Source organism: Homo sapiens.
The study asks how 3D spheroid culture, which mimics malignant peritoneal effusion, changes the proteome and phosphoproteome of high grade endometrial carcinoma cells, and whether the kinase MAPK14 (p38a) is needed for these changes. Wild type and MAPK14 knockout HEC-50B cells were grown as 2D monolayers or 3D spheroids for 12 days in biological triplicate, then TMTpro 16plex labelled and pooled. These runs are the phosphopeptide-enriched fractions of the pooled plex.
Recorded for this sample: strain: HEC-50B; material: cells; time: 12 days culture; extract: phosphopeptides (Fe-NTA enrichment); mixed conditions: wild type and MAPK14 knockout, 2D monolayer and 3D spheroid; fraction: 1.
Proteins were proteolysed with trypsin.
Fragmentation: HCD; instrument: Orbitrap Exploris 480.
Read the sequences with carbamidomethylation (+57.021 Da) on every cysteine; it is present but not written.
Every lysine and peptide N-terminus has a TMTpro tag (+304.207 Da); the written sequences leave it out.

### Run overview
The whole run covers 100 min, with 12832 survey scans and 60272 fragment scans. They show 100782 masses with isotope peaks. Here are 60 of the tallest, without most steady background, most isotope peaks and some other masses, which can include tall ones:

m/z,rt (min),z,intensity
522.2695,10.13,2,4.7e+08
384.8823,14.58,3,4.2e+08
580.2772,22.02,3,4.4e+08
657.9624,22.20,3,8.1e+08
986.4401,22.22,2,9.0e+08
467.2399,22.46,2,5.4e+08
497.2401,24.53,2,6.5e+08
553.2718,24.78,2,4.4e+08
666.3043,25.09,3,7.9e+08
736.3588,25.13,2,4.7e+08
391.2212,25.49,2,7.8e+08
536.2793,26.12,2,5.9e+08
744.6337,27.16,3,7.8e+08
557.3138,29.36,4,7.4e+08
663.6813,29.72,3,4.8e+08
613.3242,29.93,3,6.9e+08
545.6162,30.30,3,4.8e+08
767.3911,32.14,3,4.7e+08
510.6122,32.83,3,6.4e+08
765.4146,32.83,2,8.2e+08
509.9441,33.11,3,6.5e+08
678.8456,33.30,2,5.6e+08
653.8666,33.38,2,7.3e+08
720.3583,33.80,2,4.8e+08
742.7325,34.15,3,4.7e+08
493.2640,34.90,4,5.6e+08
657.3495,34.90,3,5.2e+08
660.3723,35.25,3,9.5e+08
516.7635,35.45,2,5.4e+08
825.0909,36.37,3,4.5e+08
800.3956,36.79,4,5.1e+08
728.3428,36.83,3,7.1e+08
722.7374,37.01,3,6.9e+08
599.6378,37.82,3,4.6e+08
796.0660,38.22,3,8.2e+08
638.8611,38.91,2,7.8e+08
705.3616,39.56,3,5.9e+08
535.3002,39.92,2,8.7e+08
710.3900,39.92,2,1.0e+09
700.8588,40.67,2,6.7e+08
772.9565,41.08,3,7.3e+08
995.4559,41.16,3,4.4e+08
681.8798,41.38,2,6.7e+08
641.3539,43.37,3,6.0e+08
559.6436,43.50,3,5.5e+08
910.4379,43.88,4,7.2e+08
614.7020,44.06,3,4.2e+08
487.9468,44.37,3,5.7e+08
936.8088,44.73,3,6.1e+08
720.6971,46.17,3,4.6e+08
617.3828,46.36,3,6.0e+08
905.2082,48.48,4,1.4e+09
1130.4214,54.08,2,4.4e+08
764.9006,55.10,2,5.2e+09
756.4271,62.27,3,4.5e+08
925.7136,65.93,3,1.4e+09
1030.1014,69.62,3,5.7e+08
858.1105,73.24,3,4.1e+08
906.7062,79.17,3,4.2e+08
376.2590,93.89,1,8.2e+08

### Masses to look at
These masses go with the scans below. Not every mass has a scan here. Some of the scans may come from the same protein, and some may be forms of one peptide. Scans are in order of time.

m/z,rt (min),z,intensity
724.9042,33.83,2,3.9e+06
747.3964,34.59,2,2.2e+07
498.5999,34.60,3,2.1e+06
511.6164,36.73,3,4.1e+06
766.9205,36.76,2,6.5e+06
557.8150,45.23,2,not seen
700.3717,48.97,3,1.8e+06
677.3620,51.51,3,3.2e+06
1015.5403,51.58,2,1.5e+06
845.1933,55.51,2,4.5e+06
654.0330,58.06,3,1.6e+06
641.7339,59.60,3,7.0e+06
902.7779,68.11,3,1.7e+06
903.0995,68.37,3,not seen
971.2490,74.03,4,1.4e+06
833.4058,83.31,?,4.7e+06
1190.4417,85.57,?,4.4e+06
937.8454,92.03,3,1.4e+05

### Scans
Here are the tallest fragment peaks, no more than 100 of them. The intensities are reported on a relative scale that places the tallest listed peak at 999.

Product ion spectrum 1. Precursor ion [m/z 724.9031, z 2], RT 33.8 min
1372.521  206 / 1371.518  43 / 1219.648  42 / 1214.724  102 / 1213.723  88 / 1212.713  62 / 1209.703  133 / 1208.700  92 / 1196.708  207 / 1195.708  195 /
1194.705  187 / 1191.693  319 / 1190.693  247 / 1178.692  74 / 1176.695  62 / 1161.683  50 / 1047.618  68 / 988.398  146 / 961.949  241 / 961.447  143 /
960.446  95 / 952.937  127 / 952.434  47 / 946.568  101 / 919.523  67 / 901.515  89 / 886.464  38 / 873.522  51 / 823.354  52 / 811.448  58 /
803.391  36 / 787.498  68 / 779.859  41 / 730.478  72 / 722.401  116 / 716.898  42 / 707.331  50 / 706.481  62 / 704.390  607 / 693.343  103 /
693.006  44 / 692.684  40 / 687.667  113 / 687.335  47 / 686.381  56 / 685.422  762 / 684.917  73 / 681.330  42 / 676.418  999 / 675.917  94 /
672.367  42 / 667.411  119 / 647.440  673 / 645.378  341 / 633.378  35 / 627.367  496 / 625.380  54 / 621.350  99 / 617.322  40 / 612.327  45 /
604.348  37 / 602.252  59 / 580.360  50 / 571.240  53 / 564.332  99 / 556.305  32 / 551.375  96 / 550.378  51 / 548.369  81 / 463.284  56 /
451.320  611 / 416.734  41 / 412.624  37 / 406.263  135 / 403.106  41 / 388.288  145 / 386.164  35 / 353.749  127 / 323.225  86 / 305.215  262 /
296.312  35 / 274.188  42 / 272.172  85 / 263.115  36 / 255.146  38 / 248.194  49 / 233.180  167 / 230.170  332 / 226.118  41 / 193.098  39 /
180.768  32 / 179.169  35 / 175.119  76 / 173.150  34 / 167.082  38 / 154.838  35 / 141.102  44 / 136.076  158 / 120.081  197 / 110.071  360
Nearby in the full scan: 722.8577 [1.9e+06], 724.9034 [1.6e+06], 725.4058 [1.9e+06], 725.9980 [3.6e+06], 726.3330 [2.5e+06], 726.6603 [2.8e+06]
Candidate: TGTGT(+79.97)PVK
ID confidence: very strong, 99%
Assigned peaks:
305.215 intact tag
406.263 b1
451.320 y1
463.284 b2
564.332 b3
621.350 b4
647.440 y3
675.917 parent-H3PO4^2
704.390 b5-H3PO4
730.478 y4-H3PO4
787.498 y5-H3PO4

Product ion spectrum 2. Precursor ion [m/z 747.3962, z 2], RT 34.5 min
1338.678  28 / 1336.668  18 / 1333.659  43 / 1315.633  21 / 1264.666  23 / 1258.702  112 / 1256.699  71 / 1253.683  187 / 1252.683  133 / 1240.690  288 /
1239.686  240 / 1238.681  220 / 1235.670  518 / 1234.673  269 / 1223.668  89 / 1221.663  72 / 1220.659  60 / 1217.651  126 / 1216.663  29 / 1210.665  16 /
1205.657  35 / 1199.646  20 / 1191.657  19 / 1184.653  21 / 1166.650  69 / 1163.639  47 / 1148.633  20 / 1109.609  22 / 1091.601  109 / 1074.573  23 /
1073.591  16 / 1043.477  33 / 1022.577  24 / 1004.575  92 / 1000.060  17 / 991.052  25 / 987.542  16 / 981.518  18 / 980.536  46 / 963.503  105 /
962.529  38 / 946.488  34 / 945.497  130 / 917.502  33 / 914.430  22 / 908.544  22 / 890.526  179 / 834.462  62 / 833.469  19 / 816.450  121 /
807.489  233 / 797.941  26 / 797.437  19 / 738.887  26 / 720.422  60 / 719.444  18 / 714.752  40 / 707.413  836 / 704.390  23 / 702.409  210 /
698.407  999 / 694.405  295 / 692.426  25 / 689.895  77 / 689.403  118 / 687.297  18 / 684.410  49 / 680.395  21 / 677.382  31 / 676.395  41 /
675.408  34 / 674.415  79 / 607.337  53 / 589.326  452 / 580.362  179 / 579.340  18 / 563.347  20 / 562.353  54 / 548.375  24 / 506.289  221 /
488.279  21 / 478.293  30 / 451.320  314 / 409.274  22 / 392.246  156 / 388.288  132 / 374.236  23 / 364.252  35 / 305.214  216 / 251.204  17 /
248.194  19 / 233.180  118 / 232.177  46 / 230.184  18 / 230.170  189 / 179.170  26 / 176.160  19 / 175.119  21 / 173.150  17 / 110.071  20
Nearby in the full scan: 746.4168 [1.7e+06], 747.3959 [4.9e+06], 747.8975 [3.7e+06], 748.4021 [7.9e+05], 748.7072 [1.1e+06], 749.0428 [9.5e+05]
Candidate: SNT(+79.97)LNEK
ID confidence: very strong, 99%
Assigned peaks:
305.214 intact tag
364.252 a1
392.246 b1
451.320 y1
478.293 a2
488.279 b2-H2O
506.289 b2
562.353 y2-H2O
580.362 y2
589.326 b3-H3PO4
676.395 y3-H2O
677.382 y3-NH3
687.297 b3
694.405 y3
698.407 parent-H3PO4^2
702.409 b4-H3PO4
738.887 parent-NH3^2
807.489 y4
816.450 b5-H3PO4
890.526 y5-H3PO4
914.430 b5
945.497 b6-H3PO4
1004.575 y6-H3PO4
1043.477 b6

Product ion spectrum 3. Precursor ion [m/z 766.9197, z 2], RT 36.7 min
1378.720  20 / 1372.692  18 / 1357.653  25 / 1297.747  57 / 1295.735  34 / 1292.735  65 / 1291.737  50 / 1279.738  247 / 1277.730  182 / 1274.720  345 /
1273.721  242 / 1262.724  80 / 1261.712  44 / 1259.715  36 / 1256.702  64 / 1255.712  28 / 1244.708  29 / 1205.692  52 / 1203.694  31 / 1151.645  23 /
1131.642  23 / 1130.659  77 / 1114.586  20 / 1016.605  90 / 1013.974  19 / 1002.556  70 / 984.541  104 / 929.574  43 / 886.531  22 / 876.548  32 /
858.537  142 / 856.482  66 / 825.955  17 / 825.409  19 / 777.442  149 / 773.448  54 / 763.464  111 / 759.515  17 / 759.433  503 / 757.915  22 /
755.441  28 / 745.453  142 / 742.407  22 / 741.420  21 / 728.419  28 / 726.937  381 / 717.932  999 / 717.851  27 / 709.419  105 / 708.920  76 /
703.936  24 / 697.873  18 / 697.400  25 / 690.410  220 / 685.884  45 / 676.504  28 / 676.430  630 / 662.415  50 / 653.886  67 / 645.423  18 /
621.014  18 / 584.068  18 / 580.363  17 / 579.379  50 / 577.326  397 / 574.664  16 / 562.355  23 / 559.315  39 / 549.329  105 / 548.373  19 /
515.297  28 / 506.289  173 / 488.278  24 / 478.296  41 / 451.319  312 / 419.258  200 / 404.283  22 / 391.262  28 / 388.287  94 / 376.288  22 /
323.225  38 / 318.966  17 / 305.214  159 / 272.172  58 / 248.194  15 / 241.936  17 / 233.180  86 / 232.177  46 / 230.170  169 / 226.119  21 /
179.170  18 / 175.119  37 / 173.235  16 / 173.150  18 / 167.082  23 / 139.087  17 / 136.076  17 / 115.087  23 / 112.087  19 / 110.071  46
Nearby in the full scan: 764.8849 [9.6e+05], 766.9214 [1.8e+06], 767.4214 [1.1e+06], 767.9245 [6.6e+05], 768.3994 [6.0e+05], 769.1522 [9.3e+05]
Candidate: NSAIS(+79.97)PQK
ID confidence: very strong, 99%
Assigned peaks:
226.119 int. PQ
305.214 intact tag
391.262 a1
419.258 b1
451.319 y1
478.296 a2
488.278 b2-H2O
506.289 b2
549.329 a3
559.315 b3-H2O
562.355 y2-NH3
577.326 b3
579.379 y2
662.415 a4
676.430 y3
690.410 b4
717.932 parent-H3PO4^2
745.453 y4-H3PO4
757.915 parent-H2O^2
759.433 b5-H3PO4
856.482 b6-H3PO4
858.537 y5-H3PO4
929.574 y6-H3PO4
984.541 b7-H3PO4
1016.605 y7-H3PO4
1114.586 y7

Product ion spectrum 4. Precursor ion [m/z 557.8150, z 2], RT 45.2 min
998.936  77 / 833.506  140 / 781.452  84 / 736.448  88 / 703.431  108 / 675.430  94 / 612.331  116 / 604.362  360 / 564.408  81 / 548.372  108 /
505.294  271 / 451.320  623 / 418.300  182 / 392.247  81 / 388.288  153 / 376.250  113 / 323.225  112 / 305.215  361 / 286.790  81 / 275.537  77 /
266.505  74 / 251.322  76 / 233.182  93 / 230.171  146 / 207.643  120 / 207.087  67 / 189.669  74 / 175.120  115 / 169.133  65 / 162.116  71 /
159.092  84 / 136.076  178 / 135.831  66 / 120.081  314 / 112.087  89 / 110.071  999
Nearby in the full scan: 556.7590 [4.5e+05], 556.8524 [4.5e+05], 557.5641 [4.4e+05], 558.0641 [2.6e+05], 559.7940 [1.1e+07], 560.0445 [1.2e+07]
Candidate: not identified

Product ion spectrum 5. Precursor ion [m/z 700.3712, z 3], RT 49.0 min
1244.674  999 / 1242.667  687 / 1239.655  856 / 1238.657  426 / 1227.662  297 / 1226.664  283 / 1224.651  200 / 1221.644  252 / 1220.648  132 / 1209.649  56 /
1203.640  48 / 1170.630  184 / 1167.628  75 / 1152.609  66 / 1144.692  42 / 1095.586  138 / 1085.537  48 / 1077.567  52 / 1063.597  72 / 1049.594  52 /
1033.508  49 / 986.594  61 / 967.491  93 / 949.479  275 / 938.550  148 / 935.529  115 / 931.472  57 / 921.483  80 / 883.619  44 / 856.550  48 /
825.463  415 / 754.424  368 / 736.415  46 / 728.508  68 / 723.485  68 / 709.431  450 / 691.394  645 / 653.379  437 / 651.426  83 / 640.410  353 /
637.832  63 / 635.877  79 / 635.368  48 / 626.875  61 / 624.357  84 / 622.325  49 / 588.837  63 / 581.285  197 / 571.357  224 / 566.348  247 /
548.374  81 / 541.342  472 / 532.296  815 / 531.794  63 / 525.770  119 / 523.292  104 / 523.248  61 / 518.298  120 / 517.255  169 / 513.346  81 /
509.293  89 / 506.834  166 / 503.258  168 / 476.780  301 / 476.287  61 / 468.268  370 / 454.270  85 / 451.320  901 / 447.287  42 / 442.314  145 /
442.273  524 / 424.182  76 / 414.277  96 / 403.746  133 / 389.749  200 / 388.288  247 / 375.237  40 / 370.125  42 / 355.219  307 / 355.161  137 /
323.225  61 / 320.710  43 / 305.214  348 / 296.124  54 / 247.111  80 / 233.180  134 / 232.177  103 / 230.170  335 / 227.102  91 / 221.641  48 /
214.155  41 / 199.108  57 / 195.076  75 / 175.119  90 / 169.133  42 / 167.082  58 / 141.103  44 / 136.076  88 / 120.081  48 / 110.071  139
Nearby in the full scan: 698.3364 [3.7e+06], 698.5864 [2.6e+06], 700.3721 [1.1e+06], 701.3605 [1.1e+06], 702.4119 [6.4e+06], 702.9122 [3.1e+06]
Candidate: HVVS(+79.97)PEQIATSDK
ID confidence: very strong, 99%
Assigned peaks:
110.071 Imm-H
199.108 int. PE-CO
221.641 b1^2
227.102 int. PE
305.214 intact tag
320.710 b3^2
355.161 int. PEQ
355.219 b4-H3PO4^2
403.746 b5-H3PO4^2
414.277 a1
442.273 b1
451.320 y1
468.268 b6-H3PO4^2
513.346 a2
517.255 b6^2
532.296 b7-H3PO4^2
541.342 b2
566.348 y2
581.285 b7^2
588.837 b8-H3PO4^2
624.357 b9-H3PO4^2
635.368 y3-H2O
637.832 b8^2
640.410 b3
653.379 y3
709.431 b4-H3PO4
736.415 y4-H2O
754.424 y4
825.463 y5
935.529 b6-H3PO4
938.550 y6
1033.508 b6

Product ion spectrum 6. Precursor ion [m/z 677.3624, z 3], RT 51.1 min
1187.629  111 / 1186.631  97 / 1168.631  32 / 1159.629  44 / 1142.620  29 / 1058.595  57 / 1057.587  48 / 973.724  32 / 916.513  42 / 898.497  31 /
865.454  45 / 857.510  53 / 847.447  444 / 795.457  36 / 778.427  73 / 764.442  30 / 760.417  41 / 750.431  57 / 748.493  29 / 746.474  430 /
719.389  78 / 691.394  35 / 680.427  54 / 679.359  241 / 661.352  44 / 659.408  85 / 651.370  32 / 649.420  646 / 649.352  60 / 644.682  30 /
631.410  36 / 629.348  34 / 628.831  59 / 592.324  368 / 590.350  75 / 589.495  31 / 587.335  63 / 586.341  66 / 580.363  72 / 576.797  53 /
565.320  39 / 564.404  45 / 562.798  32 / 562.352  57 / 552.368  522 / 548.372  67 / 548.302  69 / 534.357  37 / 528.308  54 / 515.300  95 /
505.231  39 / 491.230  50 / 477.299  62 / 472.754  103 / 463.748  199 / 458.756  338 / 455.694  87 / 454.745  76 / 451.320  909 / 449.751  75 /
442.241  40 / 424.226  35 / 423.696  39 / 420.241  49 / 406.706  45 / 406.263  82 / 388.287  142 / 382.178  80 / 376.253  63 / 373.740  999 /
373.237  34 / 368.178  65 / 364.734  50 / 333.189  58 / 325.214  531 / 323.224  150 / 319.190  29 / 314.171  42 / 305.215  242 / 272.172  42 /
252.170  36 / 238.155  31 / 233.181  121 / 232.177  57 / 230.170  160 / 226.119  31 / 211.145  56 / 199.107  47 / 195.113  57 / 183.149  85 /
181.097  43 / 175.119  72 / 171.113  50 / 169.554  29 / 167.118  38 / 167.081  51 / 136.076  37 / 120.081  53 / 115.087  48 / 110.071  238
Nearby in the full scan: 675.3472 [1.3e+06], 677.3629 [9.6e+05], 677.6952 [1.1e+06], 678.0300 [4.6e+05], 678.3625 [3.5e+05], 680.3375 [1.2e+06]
Candidate: TADSVS(+79.97)PLEPPTK
ID confidence: very strong, 99%
Assigned peaks:
167.118 int. PP-CO
171.113 int. PT-CO
181.097 int. PT-H2O
183.149 int. PL-CO
195.113 int. PP
199.107 int. PT
211.145 int. PL
305.215 intact tag
325.214 y3^2
364.734 y4-H2O^2
373.740 y4^2
406.263 b1
451.320 y1
477.299 b2
534.357 y2-H2O
552.368 y2
592.324 b3
631.410 y3-H2O
649.420 y3
661.352 b4-H2O
679.359 b4
746.474 y4
750.431 a5
760.417 b5-H2O
778.427 b5
847.447 b6-H3PO4
857.510 y5-H2O
1057.587 b8-H3PO4
1058.595 b8-H3PO4 iso1
1186.631 b9-H3PO4
1187.629 b9-H3PO4 iso1

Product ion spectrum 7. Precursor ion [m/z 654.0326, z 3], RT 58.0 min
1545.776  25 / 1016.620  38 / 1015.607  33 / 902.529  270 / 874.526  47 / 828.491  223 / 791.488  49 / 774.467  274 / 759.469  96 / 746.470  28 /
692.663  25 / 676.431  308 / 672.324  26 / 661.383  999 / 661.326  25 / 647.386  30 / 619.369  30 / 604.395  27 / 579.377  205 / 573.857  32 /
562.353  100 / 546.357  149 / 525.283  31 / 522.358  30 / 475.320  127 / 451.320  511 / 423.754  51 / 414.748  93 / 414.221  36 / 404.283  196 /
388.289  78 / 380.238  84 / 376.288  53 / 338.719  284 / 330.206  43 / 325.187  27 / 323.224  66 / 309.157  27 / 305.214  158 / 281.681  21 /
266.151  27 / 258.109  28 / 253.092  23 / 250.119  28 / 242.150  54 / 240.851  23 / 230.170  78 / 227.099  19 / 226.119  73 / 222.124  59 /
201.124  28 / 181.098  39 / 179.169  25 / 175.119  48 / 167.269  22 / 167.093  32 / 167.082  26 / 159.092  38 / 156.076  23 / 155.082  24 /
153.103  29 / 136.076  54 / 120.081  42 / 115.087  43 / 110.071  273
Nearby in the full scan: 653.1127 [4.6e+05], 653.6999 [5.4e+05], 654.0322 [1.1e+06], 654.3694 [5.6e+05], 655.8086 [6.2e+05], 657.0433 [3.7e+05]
Candidate: VAADLQLST(+79.97)PQK with an M+1 precursor
ID confidence: very strong, 98%
Assigned peaks:
201.124 int. LS
226.119 int. PQ
242.150 int. LQ
258.109 int. AAD
281.681 y2-NH3^2
305.214 intact tag
330.206 y3-NH3^2
338.719 y3^2
376.288 a1
380.238 y4-H3PO4^2
404.283 b1
423.754 y5-H3PO4^2
451.320 y1
475.320 b2
546.357 b3
562.353 y2-NH3
579.377 y2
661.383 b4
676.431 y3
746.470 a5
759.469 y4-H3PO4
774.467 b5
874.526 a6
902.529 b6
1015.607 b7

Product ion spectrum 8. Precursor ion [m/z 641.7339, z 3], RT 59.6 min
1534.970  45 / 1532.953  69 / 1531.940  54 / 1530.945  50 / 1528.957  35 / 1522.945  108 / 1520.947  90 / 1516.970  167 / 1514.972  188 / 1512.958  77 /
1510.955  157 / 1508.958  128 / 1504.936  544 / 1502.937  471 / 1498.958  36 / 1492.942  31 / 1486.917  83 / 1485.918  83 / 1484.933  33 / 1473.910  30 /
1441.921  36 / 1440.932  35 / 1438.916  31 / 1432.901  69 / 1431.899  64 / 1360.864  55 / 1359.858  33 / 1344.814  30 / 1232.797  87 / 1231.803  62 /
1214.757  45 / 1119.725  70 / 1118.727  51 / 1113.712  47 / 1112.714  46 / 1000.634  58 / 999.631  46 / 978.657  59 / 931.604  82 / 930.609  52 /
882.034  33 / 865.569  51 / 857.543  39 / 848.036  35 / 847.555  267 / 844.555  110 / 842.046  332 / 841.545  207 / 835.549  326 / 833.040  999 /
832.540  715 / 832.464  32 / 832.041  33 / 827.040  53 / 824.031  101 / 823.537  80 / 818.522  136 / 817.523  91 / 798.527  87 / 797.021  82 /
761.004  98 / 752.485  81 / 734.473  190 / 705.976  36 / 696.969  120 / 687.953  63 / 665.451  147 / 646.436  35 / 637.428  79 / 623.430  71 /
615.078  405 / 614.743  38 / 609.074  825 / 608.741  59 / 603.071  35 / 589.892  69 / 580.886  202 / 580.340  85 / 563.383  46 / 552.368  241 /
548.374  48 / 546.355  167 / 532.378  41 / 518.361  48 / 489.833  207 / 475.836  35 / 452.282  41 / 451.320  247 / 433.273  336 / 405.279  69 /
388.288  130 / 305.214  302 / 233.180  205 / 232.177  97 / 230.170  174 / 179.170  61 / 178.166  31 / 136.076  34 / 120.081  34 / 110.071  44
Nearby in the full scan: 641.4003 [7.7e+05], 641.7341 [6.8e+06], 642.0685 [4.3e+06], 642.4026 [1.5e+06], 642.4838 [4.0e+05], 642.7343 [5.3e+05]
Candidate: QLKLS(+79.97)ITK
ID confidence: very strong, 99%
Assigned peaks:
305.214 intact tag
405.279 a1
433.273 b1
451.320 y1
489.833 b3^2
518.361 a2
546.355 b2
552.368 y2
580.886 b5-H3PO4^2
609.074 parent-H3PO4^3
637.428 b6-H3PO4^2
665.451 y3
687.953 b7-H3PO4^2
696.969 y7-H3PO4^2
734.473 y4-H3PO4
847.555 y5-H3PO4
978.657 b3

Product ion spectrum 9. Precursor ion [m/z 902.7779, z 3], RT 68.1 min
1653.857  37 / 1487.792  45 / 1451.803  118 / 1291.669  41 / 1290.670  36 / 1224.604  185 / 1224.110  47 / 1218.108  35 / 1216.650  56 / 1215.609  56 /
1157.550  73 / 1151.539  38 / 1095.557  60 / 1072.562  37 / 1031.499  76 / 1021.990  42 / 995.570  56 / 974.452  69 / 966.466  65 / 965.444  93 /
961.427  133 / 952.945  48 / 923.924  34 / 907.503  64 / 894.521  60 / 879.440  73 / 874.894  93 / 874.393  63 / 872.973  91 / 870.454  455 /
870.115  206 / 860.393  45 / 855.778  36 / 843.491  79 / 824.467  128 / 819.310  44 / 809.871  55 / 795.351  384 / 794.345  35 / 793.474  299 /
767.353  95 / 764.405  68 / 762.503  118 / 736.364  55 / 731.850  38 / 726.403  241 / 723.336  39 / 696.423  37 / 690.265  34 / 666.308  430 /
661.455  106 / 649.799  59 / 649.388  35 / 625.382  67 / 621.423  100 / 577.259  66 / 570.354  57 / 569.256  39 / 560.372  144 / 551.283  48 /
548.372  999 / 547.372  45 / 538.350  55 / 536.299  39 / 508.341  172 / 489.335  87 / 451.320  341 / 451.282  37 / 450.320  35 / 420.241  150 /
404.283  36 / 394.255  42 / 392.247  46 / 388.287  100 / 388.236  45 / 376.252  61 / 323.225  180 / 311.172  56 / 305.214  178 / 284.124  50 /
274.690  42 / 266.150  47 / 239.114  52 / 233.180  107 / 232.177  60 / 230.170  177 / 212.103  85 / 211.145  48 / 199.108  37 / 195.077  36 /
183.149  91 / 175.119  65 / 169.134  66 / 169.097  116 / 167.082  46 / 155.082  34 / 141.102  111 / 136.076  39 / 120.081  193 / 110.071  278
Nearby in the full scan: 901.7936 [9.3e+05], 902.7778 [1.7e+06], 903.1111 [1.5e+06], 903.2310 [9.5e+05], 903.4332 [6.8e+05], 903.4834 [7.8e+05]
Candidate: SGSLDDSFS(+79.97)DFQELPASSK with an M+1 precursor
ID confidence: weak, 50%
Runners-up: SGSLDDS(+79.97)FSDFQELPASSK with an M+1 precursor, very weak, 5%; another sequence or form, weak, 45%
Assigned peaks for the first candidate:
120.081 Imm-F
305.214 intact tag
388.236 y5-H2O^2
392.247 b1
451.320 y1
536.299 b3
538.350 y2
625.382 y3
649.388 b4
696.423 y4
764.405 b5
793.474 y5
879.440 b6
966.466 b7

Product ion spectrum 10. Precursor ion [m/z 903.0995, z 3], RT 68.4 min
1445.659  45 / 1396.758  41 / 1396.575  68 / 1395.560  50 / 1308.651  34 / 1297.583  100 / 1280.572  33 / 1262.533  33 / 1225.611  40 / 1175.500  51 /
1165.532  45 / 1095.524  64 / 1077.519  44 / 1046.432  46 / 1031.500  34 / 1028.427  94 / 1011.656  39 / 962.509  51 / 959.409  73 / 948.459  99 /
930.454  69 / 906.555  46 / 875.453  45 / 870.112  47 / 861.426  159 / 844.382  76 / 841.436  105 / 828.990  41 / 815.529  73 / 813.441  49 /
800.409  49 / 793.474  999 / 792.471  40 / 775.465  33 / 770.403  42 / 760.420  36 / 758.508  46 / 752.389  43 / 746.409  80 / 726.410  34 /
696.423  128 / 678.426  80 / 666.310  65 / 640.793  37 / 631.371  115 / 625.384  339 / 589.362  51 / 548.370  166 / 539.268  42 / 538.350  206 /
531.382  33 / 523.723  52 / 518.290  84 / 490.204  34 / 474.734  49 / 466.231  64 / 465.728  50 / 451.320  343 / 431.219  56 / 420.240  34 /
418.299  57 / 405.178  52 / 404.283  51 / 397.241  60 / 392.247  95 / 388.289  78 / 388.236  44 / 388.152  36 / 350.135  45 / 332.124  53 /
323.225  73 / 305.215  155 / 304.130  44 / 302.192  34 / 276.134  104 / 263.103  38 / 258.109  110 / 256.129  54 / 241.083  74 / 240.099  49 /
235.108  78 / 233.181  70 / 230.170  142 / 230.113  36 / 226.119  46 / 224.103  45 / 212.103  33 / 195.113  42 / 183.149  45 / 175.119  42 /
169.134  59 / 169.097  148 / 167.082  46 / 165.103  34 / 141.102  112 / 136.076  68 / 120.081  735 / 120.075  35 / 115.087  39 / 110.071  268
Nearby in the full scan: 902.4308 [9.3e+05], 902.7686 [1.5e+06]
Candidate: SGS(+79.97)LDDSFSDFQELPASSK with an M+2 precursor
ID confidence: strong, 95%
Assigned peaks:
120.081 Imm-F
141.102 int. PA-CO
169.097 int. PA
230.113 int. QE-CO
235.108 int. SF
240.099 int. QE-H2O
256.129 int. PAS
258.109 int. QE
263.103 int. DF
276.134 int. FQ
305.215 intact tag
332.124 int. DSF-H2O
350.135 int. DSF
388.236 y5-H2O^2
392.247 b1
397.241 y5^2
405.178 int. FQE
451.320 y1
518.290 b3-H3PO4
538.350 y2
625.384 y3
631.371 b4-H3PO4
696.423 y4
746.409 b5-H3PO4
775.465 y5-H2O
793.474 y5
844.382 b5
861.426 b6-H3PO4
906.555 y6
948.459 b7-H3PO4
959.409 b6
1028.427 b7-H2O
1046.432 b7
1095.524 b8-H3PO4
1175.500 b8-H2O
1262.533 b9-H2O
1297.583 b10-H3PO4
1395.560 b10
1396.575 b10 iso1

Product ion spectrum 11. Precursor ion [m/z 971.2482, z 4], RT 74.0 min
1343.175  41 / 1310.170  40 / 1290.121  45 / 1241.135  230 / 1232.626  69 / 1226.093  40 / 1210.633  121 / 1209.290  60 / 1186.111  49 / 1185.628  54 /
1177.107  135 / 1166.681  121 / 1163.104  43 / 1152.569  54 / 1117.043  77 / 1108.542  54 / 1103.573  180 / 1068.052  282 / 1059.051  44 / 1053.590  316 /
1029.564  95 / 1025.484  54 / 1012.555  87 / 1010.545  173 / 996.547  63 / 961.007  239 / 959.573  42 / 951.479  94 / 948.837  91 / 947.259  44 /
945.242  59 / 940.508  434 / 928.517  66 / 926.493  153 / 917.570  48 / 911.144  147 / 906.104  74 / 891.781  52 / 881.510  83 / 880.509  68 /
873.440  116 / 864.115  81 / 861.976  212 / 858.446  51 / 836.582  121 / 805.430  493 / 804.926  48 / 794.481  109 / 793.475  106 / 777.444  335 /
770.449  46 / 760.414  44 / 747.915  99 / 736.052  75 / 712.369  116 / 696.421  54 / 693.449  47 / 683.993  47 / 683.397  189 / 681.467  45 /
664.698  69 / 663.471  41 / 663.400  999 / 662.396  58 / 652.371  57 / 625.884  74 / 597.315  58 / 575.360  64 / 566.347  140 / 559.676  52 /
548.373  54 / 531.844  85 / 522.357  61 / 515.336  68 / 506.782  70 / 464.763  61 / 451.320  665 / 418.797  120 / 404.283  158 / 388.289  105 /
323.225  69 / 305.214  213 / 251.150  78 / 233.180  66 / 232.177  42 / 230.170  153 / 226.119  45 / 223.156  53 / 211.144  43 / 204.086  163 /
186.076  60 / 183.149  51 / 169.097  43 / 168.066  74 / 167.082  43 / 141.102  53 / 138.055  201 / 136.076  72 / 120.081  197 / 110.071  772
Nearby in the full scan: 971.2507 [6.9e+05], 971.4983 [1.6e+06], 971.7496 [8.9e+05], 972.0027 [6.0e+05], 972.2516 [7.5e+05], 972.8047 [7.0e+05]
Candidate: VKPESTDEDLES(+79.97)VDAFQHLIYNPDK
ID confidence: very strong, 99%
Assigned peaks:
110.071 Imm-H
120.081 Imm-F
136.076 Imm-Y
223.156 int. HL-CO
251.150 int. HL
305.214 intact tag
404.283 b1
418.797 b2^2
451.320 y1
531.844 b4^2
566.347 y2
575.360 b5^2
625.884 b6^2
652.371 y8^2
663.400 y3
683.397 b7^2
747.915 b8^2
760.414 y4-NH3
777.444 y4
805.430 b9^2
836.582 b2
861.976 b10^2
906.104 b18^3
926.493 b11^2
940.508 y5
961.007 b12-H3PO4^2
1010.545 b13-H3PO4^2
1053.590 y6
1068.052 b14-H3PO4^2
1103.573 b15-H3PO4^2
1117.043 b14^2
1152.569 b15^2
1166.681 y7
1177.107 b16-H3PO4^2
1226.093 b16^2
1241.135 b17-H3PO4^2
1290.121 b17^2

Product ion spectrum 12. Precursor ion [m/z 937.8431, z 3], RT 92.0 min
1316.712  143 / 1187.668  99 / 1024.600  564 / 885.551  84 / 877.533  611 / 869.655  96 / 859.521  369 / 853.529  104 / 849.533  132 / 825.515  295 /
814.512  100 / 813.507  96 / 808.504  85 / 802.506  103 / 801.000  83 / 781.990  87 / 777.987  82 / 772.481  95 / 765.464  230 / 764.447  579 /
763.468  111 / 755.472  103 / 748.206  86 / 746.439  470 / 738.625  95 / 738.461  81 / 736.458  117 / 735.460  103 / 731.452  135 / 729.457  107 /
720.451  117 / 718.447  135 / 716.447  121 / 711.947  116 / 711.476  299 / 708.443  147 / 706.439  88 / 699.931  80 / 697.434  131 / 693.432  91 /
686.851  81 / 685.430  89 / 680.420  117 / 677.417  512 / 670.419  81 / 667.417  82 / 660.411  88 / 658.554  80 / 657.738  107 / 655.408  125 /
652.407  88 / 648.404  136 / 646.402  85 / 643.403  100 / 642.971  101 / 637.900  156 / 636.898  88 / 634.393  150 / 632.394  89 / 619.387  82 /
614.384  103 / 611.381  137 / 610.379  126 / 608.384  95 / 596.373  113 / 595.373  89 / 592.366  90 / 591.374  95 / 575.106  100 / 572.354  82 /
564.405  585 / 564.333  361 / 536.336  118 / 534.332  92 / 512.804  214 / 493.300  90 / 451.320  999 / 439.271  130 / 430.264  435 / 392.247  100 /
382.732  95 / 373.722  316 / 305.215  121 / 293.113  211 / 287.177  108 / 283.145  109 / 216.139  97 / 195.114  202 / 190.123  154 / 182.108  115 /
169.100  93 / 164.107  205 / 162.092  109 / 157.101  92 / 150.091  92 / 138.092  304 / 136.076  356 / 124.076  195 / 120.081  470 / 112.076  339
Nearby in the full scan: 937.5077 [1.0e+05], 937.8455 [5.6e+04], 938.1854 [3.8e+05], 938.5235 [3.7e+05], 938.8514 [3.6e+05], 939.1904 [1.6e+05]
Candidate: no reliable match

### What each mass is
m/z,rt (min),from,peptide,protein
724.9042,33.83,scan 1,TGTGT(+79.97)PVK,ZNF644
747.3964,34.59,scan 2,SNT(+79.97)LNEK,SYNRG
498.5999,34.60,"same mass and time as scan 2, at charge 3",SNT(+79.97)LNEK,SYNRG
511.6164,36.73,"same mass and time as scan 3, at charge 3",NSAIS(+79.97)PQK,ZNF644
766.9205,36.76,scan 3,NSAIS(+79.97)PQK,ZNF644
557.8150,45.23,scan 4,no label,-
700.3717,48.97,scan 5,HVVS(+79.97)PEQIATSDK,ZNF644
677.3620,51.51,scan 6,TADSVS(+79.97)PLEPPTK,SYNRG
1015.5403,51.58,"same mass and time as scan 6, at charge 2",TADSVS(+79.97)PLEPPTK,SYNRG
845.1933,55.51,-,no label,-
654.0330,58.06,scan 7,VAADLQLST(+79.97)PQK with an M+1 precursor,ZNF644
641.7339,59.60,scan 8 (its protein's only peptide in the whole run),QLKLS(+79.97)ITK,CIAPIN1 (rests on one peptide)
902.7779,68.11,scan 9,SGSLDDSFS(+79.97)DFQELPASSK with an M+1 precursor (uncertain),"SYNRG, if the peptide is right"
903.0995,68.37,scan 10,SGS(+79.97)LDDSFSDFQELPASSK with an M+2 precursor,SYNRG
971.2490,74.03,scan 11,VKPESTDEDLES(+79.97)VDAFQHLIYNPDK,ZNF644
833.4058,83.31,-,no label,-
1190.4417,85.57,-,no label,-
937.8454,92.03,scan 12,no label,-

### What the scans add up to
- Scans 1, 3, 5, 7 and 11: 5 peptides of Zinc finger protein 644 (ZNF644, Q9H582). These scans cover residues 157-168, 345-369, 997-1009, 1016-1023 and 1185-1192 of its 1327 residues.
- Scans 2, 6 and 10: 3 peptides of Synergin gamma (SYNRG, Q9UMZ2). These scans cover residues 467-485, 575-587 and 1098-1104 of its 1314 residues. Scan 9 may belong here too.